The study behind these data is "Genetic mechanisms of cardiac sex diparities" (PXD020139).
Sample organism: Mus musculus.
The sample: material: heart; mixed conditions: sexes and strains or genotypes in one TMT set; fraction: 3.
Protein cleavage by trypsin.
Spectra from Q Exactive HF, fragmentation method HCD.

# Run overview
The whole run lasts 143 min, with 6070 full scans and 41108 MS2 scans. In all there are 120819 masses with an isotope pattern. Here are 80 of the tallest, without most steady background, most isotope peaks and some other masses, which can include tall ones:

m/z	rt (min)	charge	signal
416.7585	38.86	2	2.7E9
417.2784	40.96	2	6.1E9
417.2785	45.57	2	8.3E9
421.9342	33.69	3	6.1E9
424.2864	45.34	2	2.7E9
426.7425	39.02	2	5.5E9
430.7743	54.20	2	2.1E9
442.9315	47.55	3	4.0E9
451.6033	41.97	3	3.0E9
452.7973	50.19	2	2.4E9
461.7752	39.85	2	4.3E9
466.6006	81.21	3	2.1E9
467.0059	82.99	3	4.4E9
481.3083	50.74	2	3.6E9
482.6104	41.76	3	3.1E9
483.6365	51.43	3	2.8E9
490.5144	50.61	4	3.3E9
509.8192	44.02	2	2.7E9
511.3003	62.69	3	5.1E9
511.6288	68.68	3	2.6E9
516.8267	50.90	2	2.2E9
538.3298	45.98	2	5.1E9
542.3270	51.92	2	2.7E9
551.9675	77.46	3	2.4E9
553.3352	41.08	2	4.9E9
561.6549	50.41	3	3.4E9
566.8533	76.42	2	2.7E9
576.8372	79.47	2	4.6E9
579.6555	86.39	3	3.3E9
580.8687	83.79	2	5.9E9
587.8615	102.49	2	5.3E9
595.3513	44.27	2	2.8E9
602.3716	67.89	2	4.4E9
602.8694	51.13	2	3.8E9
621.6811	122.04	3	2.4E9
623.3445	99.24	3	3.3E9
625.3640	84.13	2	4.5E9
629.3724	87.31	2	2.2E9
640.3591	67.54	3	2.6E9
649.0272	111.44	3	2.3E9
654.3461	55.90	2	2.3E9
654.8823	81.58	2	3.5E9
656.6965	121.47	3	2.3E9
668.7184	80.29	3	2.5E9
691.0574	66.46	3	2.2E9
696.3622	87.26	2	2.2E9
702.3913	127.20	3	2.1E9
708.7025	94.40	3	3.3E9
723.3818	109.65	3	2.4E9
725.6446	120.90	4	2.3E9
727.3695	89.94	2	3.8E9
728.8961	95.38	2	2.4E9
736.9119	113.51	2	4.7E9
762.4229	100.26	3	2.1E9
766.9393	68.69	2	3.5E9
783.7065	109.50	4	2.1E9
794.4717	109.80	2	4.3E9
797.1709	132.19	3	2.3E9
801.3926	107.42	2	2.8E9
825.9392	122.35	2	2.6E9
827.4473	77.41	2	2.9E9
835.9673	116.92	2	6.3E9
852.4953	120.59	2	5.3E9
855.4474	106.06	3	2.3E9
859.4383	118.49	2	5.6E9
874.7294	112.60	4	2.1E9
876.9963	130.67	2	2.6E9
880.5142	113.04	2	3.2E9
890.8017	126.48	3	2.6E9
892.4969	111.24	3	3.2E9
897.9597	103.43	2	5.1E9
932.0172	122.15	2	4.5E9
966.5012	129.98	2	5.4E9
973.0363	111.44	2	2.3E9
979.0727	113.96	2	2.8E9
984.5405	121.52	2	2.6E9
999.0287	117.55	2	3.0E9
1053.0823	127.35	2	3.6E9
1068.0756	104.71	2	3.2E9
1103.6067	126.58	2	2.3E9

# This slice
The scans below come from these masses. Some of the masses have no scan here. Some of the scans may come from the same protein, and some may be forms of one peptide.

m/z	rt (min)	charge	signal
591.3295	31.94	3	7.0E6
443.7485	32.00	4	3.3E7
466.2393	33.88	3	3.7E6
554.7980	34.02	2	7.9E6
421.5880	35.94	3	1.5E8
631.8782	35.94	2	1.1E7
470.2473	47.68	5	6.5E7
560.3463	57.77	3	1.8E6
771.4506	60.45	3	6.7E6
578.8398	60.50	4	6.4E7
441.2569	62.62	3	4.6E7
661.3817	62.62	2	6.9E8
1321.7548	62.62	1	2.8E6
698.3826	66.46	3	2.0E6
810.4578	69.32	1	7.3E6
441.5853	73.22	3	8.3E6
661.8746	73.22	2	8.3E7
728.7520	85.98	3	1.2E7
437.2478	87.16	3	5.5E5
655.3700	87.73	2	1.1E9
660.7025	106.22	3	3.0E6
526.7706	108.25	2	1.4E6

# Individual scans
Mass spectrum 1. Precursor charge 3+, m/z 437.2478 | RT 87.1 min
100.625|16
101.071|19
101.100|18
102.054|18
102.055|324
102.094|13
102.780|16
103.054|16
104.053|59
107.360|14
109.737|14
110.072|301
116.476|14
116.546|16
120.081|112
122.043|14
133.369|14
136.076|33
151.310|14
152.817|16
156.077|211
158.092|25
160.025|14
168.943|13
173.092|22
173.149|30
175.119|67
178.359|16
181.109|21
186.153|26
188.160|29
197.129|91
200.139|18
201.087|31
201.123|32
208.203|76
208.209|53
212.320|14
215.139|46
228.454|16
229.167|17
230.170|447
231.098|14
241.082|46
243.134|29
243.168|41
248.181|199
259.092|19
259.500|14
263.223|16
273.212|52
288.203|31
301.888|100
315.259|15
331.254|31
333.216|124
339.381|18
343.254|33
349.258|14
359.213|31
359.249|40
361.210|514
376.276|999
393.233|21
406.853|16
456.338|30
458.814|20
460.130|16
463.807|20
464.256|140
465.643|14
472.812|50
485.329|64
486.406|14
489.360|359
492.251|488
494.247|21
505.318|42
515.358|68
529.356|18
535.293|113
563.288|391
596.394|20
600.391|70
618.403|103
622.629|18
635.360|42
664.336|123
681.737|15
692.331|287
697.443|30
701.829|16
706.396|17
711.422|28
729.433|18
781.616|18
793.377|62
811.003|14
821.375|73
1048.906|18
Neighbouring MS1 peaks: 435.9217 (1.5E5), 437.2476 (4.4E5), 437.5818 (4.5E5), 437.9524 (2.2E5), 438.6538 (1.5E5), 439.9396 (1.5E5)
Best match: (+229.16)-MMAEELK(+229.16)
Assignment confidence: 99%
Runners-up: n/a
Peaks accounted for:
102.055: E immonium
104.053: M immonium
173.092: internal AE-CO
201.087: internal AE
215.139: internal EL-CO
230.170: intact tag
231.098: internal EE-CO
241.082: internal EE-H2O
243.134: internal EL
259.092: internal EE
333.216: a1
359.249: y1-NH3
361.210: b1
376.276: y1
464.256: a2
489.360: y2
492.251: b2
535.293: a3
563.288: b3
600.391: y3-H2O
618.403: y3
664.336: a4
692.331: b4
729.433: y4-H2O
793.377: a5
821.375: b5

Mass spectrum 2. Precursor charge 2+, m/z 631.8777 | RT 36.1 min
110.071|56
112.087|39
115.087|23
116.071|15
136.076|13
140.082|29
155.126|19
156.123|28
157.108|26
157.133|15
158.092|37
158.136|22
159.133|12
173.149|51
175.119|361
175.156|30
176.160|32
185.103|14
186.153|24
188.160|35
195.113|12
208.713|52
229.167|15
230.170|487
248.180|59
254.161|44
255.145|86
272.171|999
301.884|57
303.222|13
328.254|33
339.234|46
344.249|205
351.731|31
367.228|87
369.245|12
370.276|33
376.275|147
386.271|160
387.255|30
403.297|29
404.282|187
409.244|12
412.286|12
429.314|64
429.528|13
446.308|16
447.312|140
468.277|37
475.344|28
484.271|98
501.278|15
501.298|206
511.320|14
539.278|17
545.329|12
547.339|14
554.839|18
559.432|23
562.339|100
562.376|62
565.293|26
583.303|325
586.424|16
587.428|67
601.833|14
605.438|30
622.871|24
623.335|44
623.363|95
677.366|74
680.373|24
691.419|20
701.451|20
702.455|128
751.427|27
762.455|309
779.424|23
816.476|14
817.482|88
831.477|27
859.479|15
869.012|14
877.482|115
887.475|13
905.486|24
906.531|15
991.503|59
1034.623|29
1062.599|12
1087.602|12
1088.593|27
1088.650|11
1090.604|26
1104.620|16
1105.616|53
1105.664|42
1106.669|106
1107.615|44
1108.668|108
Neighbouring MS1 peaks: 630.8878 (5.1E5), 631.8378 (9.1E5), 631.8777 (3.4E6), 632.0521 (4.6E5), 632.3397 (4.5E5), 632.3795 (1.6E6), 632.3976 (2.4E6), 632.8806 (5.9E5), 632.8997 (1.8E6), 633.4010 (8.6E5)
Best match: (+229.16)-RN(+0.98)AESVK(+229.16)
Assignment confidence: 99%
Runners-up: n/a
Peaks accounted for:
112.087: R-NH3 immonium
230.170: intact tag
376.275: y1
386.271: b1
475.344: y2
484.271: b2-NH3
501.298: b2
562.376: y3
622.871: parent-H2O++
623.363: parent-NH3++
691.419: y4
762.455: y5
859.479: y6-H2O
877.482: y6
887.475: b6

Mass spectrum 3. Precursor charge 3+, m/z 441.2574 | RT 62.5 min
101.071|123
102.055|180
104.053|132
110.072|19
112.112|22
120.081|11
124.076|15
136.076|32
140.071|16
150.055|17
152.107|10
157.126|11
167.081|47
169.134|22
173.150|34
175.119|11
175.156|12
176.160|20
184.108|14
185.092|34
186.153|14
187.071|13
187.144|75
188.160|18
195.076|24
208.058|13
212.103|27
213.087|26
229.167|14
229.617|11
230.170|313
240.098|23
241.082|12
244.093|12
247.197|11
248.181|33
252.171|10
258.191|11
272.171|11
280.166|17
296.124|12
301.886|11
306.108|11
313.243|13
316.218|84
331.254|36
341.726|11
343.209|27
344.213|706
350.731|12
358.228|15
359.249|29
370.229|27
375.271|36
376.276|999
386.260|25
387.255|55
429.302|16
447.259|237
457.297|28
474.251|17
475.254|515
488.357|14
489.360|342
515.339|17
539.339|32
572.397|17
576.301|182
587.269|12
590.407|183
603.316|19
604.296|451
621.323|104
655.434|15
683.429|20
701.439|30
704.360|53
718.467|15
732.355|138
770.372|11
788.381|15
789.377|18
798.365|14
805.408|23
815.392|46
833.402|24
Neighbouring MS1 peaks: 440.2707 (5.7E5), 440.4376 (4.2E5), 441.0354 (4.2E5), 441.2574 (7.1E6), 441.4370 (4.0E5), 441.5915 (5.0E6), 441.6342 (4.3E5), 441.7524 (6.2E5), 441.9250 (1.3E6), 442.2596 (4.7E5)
Best match: (+229.16)-NMEQTIK(+229.16)
Assignment confidence: 99%
Runners-up: n/a
Peaks accounted for:
101.071: Q immonium
102.055: E immonium
104.053: M immonium
230.170: intact tag
316.218: a1
344.213: b1
350.731: y4-H2O++
359.249: y1-NH3
376.276: y1
447.259: a2
475.254: b2
489.360: y2
572.397: y3-H2O
576.301: a3
587.269: b3-NH3
590.407: y3
604.296: b3
701.439: y4-NH3
704.360: a4
718.467: y4
732.355: b4
805.408: a5
815.392: b5-H2O
833.402: b5

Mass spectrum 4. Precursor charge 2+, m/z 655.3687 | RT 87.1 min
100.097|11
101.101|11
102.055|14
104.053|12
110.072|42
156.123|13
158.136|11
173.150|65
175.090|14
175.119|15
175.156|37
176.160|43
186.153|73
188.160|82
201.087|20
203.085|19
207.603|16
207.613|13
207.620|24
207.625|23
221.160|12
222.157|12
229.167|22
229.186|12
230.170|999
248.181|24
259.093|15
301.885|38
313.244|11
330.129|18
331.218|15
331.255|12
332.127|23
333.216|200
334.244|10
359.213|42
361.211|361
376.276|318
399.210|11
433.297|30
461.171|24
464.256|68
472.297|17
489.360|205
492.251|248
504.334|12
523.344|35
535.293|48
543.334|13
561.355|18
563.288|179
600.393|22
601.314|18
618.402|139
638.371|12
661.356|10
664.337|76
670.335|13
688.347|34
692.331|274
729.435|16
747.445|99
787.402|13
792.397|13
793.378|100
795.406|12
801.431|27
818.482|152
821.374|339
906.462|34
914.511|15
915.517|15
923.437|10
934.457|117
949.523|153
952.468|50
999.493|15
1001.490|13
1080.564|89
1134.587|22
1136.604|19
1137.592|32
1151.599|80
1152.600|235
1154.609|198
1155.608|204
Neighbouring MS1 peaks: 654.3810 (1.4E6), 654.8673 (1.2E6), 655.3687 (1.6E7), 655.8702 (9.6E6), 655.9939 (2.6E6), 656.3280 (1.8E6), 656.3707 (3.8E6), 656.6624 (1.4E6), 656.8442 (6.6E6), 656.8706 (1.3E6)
The same neutral mass as scan 1, in a different charge state and at about the same time. Recurring here: that scan's b1, b2, b3, b4, b5, y1, y2 and y3.
Best match: (+229.16)-MMAEELK(+229.16)
Assignment confidence: 99%
Runners-up: n/a
Peaks accounted for:
102.055: E immonium
104.053: M immonium
175.090: internal MA-CO
201.087: internal AE
203.085: internal MA
230.170: intact tag
259.093: internal EE
330.129: internal AEE
332.127: internal MAE
333.216: a1
361.211: b1
376.276: y1
461.171: internal MAEE
464.256: a2
489.360: y2
492.251: b2
535.293: a3
563.288: b3
600.393: y3-H2O
618.402: y3
664.337: a4
692.331: b4
729.435: y4-H2O
747.445: y4
793.378: a5
818.482: y5
821.374: b5
906.462: a6
934.457: b6
949.523: y6

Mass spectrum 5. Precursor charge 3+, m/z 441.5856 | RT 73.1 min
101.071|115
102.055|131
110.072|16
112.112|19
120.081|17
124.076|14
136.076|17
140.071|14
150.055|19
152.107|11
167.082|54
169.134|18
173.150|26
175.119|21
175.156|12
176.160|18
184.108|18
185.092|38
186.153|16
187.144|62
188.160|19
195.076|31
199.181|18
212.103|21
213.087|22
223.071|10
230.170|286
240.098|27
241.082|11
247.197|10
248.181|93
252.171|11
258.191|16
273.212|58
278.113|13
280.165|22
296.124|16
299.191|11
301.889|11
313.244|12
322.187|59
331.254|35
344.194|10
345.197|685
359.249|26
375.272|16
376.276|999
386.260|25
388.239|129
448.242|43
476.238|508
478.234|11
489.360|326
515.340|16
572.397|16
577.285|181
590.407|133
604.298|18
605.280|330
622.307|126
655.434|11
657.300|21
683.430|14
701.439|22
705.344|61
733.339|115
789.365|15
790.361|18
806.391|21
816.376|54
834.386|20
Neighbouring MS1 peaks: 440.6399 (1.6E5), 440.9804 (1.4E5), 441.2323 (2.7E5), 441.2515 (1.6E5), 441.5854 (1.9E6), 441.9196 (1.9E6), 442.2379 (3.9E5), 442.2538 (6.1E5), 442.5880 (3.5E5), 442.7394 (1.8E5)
Compared with scan 3, this peptide measures about 0.98 Da heavier. The peaks in common include that scan's y1, y2 and y3. Moved by the same mass: scan 3's b1 to 345.197, b2 to 476.238, b3 to 605.280, b4 to 733.339, b5 to 834.386.
Best match: (+229.16)-N(+0.98)MEQTIK(+229.16)
Assignment confidence: 99%
Runners-up: n/a
Peaks accounted for:
101.071: Q immonium
102.055: E immonium
230.170: intact tag
345.197: b1
359.249: y1-NH3
376.276: y1
448.242: a2
476.238: b2
489.360: y2
572.397: y3-H2O
577.285: a3
590.407: y3
605.280: b3
701.439: y4-NH3
705.344: a4
733.339: b4
806.391: a5
816.376: b5-H2O
834.386: b5

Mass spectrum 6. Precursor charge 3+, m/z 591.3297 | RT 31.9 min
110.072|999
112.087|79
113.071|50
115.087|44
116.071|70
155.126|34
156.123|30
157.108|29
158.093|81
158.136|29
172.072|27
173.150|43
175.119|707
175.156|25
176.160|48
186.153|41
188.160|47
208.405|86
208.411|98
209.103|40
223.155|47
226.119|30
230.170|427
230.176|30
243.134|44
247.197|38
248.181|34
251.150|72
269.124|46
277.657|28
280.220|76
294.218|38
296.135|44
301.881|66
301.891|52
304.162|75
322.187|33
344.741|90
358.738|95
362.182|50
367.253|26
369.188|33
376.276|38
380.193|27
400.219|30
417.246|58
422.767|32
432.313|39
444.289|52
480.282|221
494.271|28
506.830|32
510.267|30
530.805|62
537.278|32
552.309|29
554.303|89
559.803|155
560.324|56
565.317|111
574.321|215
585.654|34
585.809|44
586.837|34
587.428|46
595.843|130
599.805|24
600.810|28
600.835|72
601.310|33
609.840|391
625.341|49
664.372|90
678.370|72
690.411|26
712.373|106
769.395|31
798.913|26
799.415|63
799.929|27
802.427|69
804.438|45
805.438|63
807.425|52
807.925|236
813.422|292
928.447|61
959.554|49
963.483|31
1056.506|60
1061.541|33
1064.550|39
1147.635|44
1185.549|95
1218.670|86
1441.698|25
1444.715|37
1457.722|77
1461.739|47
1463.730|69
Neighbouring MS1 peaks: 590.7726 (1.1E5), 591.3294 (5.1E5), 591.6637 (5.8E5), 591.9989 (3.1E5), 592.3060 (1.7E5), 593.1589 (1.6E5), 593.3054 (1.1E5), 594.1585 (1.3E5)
Best match: (+229.16)-K(+229.16)EQDTSAHLER
Assignment confidence: 99%
Runners-up: n/a
Peaks accounted for:
110.072: H immonium
112.087: R-NH3 immonium
157.108: y1-H2O
158.093: y1-NH3
175.119: y1
209.103: internal AH
223.155: internal HL-CO
230.170: intact tag
243.134: internal LE
251.150: internal HL
277.657: y4++
294.218: b1++
296.135: internal SAH
304.162: y2
322.187: internal AHL
358.738: b2++
362.182: internal HLE-H2O
380.193: internal HLE
400.219: y3-NH3
417.246: y3
422.767: b3++
480.282: b4++
530.805: b5++
537.278: y4-NH3
554.303: y4
565.317: b6-H2O++
574.321: b6++
585.654: parent-NH3+++
587.428: b1
600.835: b7-H2O++
609.840: b7++
625.341: y5
678.370: b8++
712.373: y6
813.422: y7
928.447: y8
959.554: b4
1056.506: y9
1147.635: b6
1185.549: y10
1218.670: b7

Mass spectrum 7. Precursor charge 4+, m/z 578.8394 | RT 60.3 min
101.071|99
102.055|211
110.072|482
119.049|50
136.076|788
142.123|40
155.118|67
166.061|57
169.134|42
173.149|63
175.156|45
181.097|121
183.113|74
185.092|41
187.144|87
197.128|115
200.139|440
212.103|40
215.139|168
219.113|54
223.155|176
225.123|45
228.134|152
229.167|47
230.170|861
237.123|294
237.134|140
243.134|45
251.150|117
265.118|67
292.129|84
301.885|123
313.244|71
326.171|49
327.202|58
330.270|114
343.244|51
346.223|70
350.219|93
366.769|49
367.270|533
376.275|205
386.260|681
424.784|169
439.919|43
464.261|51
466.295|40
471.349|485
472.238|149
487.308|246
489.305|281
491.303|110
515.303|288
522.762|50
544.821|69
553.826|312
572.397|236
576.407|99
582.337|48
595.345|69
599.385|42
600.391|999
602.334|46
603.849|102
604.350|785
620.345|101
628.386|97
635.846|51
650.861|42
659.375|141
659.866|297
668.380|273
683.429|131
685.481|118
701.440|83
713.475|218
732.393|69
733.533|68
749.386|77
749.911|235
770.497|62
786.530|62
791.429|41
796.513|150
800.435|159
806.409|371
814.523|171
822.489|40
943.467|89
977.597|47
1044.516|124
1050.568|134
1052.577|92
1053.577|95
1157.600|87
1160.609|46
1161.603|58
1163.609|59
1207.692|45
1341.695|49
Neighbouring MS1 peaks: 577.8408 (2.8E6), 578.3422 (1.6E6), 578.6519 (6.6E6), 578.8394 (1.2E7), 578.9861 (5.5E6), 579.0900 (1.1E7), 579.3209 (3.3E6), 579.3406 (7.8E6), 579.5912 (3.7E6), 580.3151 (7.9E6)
Best match: IK(+229.16)ELTYQTEEDK(+229.16)K(+229.16)
Assignment confidence: 99%
Runners-up: n/a
Peaks accounted for:
101.071: Q immonium
102.055: E immonium
136.076: Y immonium
187.144: internal LT-CO
197.128: internal LT-H2O
215.139: internal LT
225.123: internal EL-H2O
230.170: intact tag
237.123: internal TY-CO
243.134: internal EL
265.118: internal TY
292.129: internal YQ
367.270: y2++
376.275: y1
424.784: y3++
471.349: b2
487.308: internal K(+229.16)E
553.826: y5++
572.397: a3
600.391: b3
602.334: internal EDK(+229.16)
603.849: b8++
604.350: y6++
685.481: a4
701.440: internal K(+229.16)ELT
713.475: b4
733.533: y2
749.911: y8++
786.530: a5
791.429: y9-H2O++
796.513: b5-H2O
800.435: y9++
814.523: b5
1207.692: y6

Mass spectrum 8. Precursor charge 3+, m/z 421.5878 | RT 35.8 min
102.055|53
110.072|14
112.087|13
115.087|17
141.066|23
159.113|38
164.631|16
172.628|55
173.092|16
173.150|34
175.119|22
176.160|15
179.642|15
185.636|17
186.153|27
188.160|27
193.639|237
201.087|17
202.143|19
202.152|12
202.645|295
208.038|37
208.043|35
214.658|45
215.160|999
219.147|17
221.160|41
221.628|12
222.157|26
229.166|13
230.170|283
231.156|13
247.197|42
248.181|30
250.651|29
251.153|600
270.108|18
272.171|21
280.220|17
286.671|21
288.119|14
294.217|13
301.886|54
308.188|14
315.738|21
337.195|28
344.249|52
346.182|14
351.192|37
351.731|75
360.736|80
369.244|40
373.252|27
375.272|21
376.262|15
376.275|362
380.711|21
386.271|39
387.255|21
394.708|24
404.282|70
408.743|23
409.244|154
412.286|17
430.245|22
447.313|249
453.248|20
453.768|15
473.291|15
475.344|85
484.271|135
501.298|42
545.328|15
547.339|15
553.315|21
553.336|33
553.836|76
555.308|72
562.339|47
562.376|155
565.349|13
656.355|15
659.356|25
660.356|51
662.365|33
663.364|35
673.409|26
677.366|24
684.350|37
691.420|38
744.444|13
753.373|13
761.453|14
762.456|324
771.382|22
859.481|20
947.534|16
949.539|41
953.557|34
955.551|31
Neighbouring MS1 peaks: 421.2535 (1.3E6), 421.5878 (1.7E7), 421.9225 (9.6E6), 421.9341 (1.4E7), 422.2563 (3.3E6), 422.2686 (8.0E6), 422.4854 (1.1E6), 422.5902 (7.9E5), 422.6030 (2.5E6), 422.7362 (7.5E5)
Same neutral mass as scan 2, at another charge and at about the same time. Recurring here: scan 2's b1, b2, y1, y2, y3, y4 and y5.
Best match: (+229.16)-RN(+0.98)AESVK(+229.16)
Assignment confidence: 99%
Runners-up: n/a
Peaks accounted for:
102.055: E immonium
112.087: R-NH3 immonium
193.639: b1++
230.170: intact tag
251.153: b2++
270.108: internal AES-H2O
286.671: b3++
288.119: internal AES
351.192: b4++
376.275: y1
386.271: b1
394.708: b5++
475.344: y2
484.271: b2-NH3
501.298: b2
555.308: b3-NH3
562.376: y3
673.409: y4-H2O
684.350: b4-NH3
691.420: y4
744.444: y5-H2O
762.456: y5
771.382: b5-NH3

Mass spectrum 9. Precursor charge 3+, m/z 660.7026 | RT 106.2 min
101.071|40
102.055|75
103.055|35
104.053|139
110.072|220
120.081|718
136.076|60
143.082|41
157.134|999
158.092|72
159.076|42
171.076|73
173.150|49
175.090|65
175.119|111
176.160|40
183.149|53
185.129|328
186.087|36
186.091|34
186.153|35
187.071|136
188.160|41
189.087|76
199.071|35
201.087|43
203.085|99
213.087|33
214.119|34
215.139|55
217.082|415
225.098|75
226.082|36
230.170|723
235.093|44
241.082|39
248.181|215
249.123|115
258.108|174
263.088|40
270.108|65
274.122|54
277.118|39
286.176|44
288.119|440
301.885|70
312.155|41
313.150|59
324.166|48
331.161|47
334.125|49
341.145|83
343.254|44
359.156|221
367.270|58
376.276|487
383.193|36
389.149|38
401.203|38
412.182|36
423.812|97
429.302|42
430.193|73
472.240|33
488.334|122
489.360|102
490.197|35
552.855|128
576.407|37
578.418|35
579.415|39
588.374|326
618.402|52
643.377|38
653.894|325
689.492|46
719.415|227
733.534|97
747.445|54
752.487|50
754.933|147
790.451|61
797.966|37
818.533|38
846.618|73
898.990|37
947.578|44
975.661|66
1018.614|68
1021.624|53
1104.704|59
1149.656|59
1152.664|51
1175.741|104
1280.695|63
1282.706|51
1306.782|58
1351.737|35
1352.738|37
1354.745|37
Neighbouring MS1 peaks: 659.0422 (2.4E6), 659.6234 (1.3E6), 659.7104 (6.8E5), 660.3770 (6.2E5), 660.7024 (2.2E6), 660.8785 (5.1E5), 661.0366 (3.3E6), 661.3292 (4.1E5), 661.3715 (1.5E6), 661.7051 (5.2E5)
Best match: AITDAAMMAEELK(+229.16)K(+229.16)
Assignment confidence: 99%
Runners-up: n/a
Peaks accounted for:
102.055: E immonium
104.053: M immonium
157.134: a2
185.129: b2
230.170: intact tag
258.108: internal DAA
270.108: internal TDA-H2O
274.122: internal AAM
286.176: b3
288.119: internal TDA
334.125: internal AMM
359.156: internal TDAA
367.270: y2++
376.276: y1
383.193: b4-H2O
389.149: internal DAAM
401.203: b4
423.812: y3++
472.240: b5
488.334: y4++
552.855: y5++
588.374: y6++
653.894: y7++
719.415: y8++
733.534: y2
754.933: y9++
790.451: y10++
846.618: y3
975.661: y4
1104.704: y5
1175.741: y6
1306.782: y7

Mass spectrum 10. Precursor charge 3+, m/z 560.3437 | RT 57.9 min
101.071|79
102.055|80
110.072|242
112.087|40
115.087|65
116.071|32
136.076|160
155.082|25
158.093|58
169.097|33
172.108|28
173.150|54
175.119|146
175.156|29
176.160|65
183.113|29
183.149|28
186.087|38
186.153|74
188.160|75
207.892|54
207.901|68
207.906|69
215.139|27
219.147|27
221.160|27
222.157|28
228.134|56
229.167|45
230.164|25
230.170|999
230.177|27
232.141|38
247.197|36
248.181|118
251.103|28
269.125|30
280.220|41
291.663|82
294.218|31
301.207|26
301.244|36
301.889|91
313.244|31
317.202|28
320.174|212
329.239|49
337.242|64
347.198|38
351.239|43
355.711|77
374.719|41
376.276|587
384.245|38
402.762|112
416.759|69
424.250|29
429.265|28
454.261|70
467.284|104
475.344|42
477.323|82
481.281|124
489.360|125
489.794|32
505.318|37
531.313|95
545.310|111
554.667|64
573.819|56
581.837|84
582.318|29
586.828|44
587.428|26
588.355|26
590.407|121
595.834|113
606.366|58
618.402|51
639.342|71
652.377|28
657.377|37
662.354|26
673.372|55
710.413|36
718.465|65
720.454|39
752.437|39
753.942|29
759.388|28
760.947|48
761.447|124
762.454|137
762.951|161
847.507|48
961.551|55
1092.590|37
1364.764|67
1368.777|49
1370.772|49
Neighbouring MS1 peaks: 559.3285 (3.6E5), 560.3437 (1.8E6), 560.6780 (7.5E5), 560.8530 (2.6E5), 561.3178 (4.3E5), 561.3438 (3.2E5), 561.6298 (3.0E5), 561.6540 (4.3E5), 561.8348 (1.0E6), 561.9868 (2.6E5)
Relative to scan 3, the neutral mass is about 357.26 Da heavier. Shared peaks include that scan's y1, y2, y3 and y4. Shifted by that mass: scan 3's b3 to 961.551 (b4 here).
Best match: (+229.16)-K(+229.16)NMEQTIK(+229.16)
Assignment confidence: 99%
Runners-up: n/a
Peaks accounted for:
101.071: Q immonium
102.055: E immonium
230.170: intact tag
294.218: b1++
351.239: b2++
376.276: y1
416.759: b3++
481.281: b4++
489.360: y2
545.310: b5++
554.667: parent-NH3+++
586.828: b6-H2O++
587.428: b1
590.407: y3
595.834: b6++
652.377: b7++
718.465: y4
847.507: y5
961.551: b4
1092.590: y7

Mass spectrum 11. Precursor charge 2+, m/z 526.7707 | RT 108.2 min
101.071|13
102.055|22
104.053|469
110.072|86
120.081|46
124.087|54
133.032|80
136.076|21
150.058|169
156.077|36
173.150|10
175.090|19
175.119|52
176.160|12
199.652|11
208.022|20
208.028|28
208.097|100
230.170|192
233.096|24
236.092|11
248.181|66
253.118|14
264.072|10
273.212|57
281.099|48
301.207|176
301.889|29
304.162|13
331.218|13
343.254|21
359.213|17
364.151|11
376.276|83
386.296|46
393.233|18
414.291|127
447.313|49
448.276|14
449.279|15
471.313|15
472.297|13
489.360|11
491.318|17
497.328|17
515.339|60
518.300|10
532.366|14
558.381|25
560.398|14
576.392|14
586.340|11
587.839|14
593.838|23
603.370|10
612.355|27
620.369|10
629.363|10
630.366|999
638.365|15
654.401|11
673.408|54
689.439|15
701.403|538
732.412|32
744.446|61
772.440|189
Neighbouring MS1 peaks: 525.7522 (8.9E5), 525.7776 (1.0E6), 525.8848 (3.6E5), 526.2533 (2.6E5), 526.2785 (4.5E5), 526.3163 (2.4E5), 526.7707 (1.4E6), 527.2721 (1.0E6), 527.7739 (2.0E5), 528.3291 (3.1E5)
Best match: (+229.16)-AITDAAMM
Assignment confidence: 99%
Runners-up: n/a
Peaks accounted for:
104.053: M immonium
150.058: y1
230.170: intact tag
273.212: a1
281.099: y2
301.207: b1
386.296: a2
414.291: b2
497.328: b3-H2O
515.339: b3
612.355: b4-H2O
630.366: b4
673.408: a5
701.403: b5
744.446: a6
772.440: b6

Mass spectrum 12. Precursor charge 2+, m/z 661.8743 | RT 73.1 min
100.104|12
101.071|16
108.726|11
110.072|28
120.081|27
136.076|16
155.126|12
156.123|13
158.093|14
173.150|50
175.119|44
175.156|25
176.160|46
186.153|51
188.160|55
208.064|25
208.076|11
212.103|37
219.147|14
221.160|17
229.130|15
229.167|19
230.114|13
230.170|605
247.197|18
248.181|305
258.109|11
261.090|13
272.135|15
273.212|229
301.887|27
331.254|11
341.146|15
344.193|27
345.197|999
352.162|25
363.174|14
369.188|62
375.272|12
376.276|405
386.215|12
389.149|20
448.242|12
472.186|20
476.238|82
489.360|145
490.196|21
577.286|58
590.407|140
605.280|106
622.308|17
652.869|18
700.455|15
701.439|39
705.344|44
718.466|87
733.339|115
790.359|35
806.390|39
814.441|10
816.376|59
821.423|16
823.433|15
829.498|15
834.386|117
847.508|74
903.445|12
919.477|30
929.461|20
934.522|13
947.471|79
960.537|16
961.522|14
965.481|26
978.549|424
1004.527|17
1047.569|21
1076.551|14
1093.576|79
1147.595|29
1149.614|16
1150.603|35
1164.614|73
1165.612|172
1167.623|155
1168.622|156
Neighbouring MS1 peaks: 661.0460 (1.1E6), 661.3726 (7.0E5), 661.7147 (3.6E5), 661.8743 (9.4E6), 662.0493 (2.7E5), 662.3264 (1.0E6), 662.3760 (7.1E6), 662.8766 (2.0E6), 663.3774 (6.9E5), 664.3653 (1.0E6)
The same neutral mass as scan 5, at another charge and at about the same time. The peaks in common include scan 5's b1, b2, b3, b4, b5, y1, y2 and y3.
Best match: (+229.16)-N(+0.98)MEQTIK(+229.16)
Assignment confidence: 99%
Runners-up: n/a
Peaks accounted for:
101.071: Q immonium
212.103: internal QT-H2O
230.114: internal QT
230.170: intact tag
258.109: internal EQ
261.090: internal ME
345.197: b1
376.276: y1
389.149: internal MEQ
448.242: a2
476.238: b2
489.360: y2
490.196: internal MEQT
577.286: a3
590.407: y3
605.280: b3
652.869: parent-H2O++
700.455: y4-H2O
701.439: y4-NH3
705.344: a4
718.466: y4
733.339: b4
806.390: a5
816.376: b5-H2O
829.498: y5-H2O
834.386: b5
847.508: y5
919.477: a6
929.461: b6-H2O
947.471: b6
960.537: y6-H2O
961.522: y6-NH3
978.549: y6

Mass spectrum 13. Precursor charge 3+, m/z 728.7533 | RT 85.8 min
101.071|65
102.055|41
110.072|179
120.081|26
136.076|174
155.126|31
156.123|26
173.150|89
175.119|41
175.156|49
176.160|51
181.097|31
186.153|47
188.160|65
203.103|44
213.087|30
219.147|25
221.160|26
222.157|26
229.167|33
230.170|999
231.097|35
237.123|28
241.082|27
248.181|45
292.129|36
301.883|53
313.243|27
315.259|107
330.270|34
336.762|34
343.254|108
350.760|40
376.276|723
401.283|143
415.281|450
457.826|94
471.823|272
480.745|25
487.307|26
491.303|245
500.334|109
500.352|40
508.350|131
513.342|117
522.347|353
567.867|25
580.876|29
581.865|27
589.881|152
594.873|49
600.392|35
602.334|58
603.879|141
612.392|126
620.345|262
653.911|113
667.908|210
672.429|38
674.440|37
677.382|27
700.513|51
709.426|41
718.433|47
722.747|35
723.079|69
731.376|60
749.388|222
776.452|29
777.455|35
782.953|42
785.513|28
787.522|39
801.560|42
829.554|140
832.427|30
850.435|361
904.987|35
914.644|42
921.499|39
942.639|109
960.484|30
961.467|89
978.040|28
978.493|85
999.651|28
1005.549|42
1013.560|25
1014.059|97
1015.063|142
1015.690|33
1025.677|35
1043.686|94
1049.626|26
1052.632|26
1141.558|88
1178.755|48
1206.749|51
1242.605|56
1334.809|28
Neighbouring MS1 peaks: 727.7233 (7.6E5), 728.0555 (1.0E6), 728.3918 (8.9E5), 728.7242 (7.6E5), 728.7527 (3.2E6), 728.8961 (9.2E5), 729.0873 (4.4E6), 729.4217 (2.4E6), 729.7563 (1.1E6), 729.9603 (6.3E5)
Best match: (+229.16)-IK(+229.16)ELTYQTEEDK(+229.16)
Assignment confidence: 99%
Runners-up: n/a
Peaks accounted for:
101.071: Q immonium
102.055: E immonium
136.076: Y immonium
203.103: internal TE-CO
213.087: internal TE-H2O
230.170: intact tag
231.097: internal TE
292.129: internal YQ
315.259: a1
343.254: b1
350.760: b2++
376.276: y1
415.281: b3++
471.823: b4++
480.745: y6-H2O++
487.307: internal K(+229.16)E
491.303: y2
513.342: b5-H2O++
522.347: b5++
594.873: b6-H2O++
600.392: internal K(+229.16)EL
602.334: y3-H2O
603.879: b6++
620.345: y3
667.908: b7++
700.513: b2
709.426: b8-H2O++
718.433: b8++
722.747: parent-H2O+++
723.079: parent-NH3+++
731.376: y4-H2O
749.388: y4
782.953: b9++
801.560: a3
829.554: b3
832.427: y5-H2O
850.435: y5
904.987: b11++
914.644: a4
921.499: y11++
942.639: b4
960.484: y6-H2O
961.467: y6-NH3
978.493: y6
1015.690: a5
1025.677: b5-H2O
1043.686: b5
1141.558: y7
1178.755: a6
1206.749: b6
1242.605: y8
1334.809: b7

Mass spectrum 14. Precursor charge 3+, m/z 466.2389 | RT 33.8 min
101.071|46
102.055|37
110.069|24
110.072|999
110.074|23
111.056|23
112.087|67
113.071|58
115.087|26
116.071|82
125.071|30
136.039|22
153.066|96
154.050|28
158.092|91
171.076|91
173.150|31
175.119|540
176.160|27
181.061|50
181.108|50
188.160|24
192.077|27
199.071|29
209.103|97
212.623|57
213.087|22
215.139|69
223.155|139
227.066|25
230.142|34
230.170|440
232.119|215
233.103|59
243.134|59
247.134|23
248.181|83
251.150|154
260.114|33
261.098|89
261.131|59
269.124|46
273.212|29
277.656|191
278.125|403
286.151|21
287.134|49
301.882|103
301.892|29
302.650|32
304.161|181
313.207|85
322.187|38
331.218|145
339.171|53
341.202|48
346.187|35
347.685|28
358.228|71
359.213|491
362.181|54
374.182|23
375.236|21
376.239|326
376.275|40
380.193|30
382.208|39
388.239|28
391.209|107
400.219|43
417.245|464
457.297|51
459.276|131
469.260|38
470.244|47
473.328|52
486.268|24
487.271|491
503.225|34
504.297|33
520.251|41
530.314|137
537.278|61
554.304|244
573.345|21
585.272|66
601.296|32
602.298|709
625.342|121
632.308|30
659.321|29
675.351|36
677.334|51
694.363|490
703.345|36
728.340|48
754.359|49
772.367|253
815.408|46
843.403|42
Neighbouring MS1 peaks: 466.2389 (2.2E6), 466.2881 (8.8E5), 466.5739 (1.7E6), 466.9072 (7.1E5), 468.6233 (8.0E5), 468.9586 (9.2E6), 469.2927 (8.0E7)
Against scan 6, the neutral mass is about 375.27 Da lighter. Recurring here: scan 6's y1, y2, y3, y4, y4++ and y5. Moved by the same mass: that scan's b6 to 772.367 (b5 here), b7 to 843.403 (b6 here).
Best match: (+229.16)-EQDTS(-18.01)AHLER
Assignment confidence: 90%
Runners-up: n/a
Peaks accounted for:
101.071: Q immonium
102.055: E immonium
110.072: H immonium
112.087: R-NH3 immonium
153.066: internal TS(-18.01)-H2O
158.092: y1-NH3
171.076: internal TS(-18.01)
175.119: y1
181.108: internal AH-CO
209.103: internal AH
215.139: internal LE-CO
223.155: internal HL-CO
230.170: intact tag
243.134: internal LE
251.150: internal HL
260.114: internal S(-18.01)AH-H2O
277.656: y4++
278.125: internal S(-18.01)AH
286.151: y2-H2O
287.134: y2-NH3
304.161: y2
322.187: internal AHL
331.218: a1
339.171: y6-NH3++
347.685: y6++
359.213: b1
362.181: internal HLE-H2O
380.193: internal HLE
391.209: internal S(-18.01)AHL
400.219: y3-NH3
417.245: y3
459.276: a2
469.260: b2-H2O
470.244: b2-NH3
487.271: b2
537.278: y4-NH3
554.304: y4
585.272: b3-NH3
602.298: b3
625.342: y5
675.351: a4
677.334: y6-NH3
694.363: y6
703.345: b4
754.359: b5-H2O
772.367: b5
815.408: a6
843.403: b6

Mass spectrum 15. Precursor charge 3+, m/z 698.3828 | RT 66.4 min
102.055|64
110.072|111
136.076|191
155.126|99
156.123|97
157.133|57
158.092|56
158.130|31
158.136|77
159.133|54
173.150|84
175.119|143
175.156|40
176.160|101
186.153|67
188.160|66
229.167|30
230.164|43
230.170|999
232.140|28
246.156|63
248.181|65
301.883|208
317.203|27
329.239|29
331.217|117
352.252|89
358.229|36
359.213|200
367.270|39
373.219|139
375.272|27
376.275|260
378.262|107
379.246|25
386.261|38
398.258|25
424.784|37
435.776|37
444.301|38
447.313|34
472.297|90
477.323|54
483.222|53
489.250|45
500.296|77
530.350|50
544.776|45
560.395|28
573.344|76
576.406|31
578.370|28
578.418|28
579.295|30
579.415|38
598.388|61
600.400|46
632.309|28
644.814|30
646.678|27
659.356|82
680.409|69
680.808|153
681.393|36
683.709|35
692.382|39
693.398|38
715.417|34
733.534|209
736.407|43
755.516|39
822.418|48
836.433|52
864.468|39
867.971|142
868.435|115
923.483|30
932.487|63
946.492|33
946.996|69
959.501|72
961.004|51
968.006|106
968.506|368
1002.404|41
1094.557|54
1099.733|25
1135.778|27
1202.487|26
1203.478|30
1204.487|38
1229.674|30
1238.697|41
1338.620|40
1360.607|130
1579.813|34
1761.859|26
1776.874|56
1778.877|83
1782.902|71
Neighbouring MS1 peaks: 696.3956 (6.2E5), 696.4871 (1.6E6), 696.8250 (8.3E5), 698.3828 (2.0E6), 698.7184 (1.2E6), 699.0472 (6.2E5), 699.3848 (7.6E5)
Compared with scan 7, this peptide measures about 219.20 Da lighter. The peaks in common include that scan's y1, y2, y2++ and y3++.
Best match: (+229.16)-ELTYQTEEDK(+229.16)K(+229.16) with a sodium ion in place of a proton (+21.982 Da) (unlocalised)
Assignment confidence: 90%
Runners-up: n/a
Peaks accounted for:
102.055: E immonium
136.076: Y immonium
230.170: intact tag
331.217: a1
359.213: b1
367.270: y2++
376.275: y1
424.784: y3++
444.301: a2
472.297: b2
500.296: y4++
573.344: b3
692.382: parent-H2O+++
733.534: y2
736.407: b4
864.468: b5
867.971: y10++
1094.557: b7
1229.674: y6
1360.607: b9

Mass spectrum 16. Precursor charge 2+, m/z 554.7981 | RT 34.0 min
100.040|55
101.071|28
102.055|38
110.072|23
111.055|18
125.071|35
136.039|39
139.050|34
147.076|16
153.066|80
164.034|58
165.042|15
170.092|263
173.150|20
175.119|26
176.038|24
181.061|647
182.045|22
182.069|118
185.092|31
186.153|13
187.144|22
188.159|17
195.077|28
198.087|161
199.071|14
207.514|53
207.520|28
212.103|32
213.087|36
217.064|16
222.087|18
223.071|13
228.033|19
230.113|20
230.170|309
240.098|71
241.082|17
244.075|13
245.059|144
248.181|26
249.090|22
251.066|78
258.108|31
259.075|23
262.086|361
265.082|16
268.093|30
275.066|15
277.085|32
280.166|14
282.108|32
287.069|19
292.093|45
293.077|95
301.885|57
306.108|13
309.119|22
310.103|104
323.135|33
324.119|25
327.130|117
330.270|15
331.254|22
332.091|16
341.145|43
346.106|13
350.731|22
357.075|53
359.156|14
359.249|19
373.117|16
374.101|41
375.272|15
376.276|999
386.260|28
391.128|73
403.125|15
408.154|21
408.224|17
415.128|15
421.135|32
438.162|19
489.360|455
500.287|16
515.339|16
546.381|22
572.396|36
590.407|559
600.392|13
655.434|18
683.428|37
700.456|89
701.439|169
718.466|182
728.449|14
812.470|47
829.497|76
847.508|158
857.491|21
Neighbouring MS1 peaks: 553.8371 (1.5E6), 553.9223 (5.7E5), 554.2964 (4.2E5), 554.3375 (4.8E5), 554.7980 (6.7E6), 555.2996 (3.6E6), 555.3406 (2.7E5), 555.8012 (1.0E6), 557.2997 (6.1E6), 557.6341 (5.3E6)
Relative to scan 3, the neutral mass is about 213.17 Da lighter. Recurring here: scan 3's y1, y2, y3 and y4. Moved by the same mass: scan 3's b2 to 262.086, b3 to 391.128.
Best match: NM(+15.99)EQTIK(+229.16)
Assignment confidence: 99%
Runners-up: n/a
Peaks accounted for:
101.071: Q immonium
102.055: E immonium
198.087: b2-CH4SO
212.103: internal QT-H2O
230.113: internal QT
230.170: intact tag
240.098: internal EQ-H2O
244.075: b2-H2O
245.059: b2-NH3
249.090: internal M(+15.99)E-CO
258.108: internal EQ
259.075: internal M(+15.99)E-H2O
262.086: b2
277.085: internal M(+15.99)E
327.130: b3-CH4SO
341.145: internal EQT-H2O
350.731: y4-H2O++
359.156: internal EQT
359.249: y1-NH3
373.117: b3-H2O
374.101: b3-NH3
376.276: y1
391.128: b3
489.360: y2
572.396: y3-H2O
590.407: y3
700.456: y4-H2O
701.439: y4-NH3
718.466: y4
829.497: y5-H2O
847.508: y5

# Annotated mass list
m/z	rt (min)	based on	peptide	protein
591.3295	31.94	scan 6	(+229.16)-K(+229.16)EQDTSAHLER	Myh6 (or a close relative)
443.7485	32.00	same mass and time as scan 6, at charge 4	(+229.16)-K(+229.16)EQDTSAHLER	Myh6 (or a close relative)
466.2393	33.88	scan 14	(+229.16)-EQDTS(-18.01)AHLER	Myh6 (or a close relative)
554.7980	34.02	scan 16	NM(+15.99)EQTIK(+229.16)	Myh6 (or a close relative)
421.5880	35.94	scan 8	(+229.16)-RN(+0.98)AESVK(+229.16)	Myh6 (or a close relative)
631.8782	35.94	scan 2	(+229.16)-RN(+0.98)AESVK(+229.16)	Myh6 (or a close relative)
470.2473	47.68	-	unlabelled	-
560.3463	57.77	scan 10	(+229.16)-K(+229.16)NMEQTIK(+229.16)	Myh6 (or a close relative)
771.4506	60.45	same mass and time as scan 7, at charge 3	IK(+229.16)ELTYQTEEDK(+229.16)K(+229.16)	Myh6
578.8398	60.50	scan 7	IK(+229.16)ELTYQTEEDK(+229.16)K(+229.16)	Myh6
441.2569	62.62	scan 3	(+229.16)-NMEQTIK(+229.16)	Myh6 (or a close relative)
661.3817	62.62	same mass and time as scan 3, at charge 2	(+229.16)-NMEQTIK(+229.16)	Myh6 (or a close relative)
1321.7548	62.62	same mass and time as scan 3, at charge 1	(+229.16)-NMEQTIK(+229.16)	Myh6 (or a close relative)
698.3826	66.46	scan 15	(+229.16)-ELTYQTEEDK(+229.16)K(+229.16) and a sodium ion in place of a proton (+21.982 Da), position not fixed by the fragments	Myh6
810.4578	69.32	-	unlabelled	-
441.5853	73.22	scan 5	(+229.16)-N(+0.98)MEQTIK(+229.16)	Myh6 (or a close relative)
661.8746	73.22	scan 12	(+229.16)-N(+0.98)MEQTIK(+229.16)	Myh6 (or a close relative)
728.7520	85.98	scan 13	(+229.16)-IK(+229.16)ELTYQTEEDK(+229.16)	Myh6
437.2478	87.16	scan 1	(+229.16)-MMAEELK(+229.16)	Myh6 (or a close relative)
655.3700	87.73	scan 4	(+229.16)-MMAEELK(+229.16)	Myh6 (or a close relative)
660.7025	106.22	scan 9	AITDAAMMAEELK(+229.16)K(+229.16)	Myh6 (or a close relative)
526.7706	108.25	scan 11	(+229.16)-AITDAAMM	Myh6 (or a close relative)

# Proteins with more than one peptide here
- Scans 1, 2, 3, 4, 5, 6, 7, 8, 9, 10, 11, 12, 13, 14, 15 and 16: 11 peptides of Myosin-6 (Myh6, Q02566). These scans cover residues 1760-1783, 1786-1793, 1834-1840 and 1849-1861 of its 1938 residues. 8 of the peptides could also come from a close relative.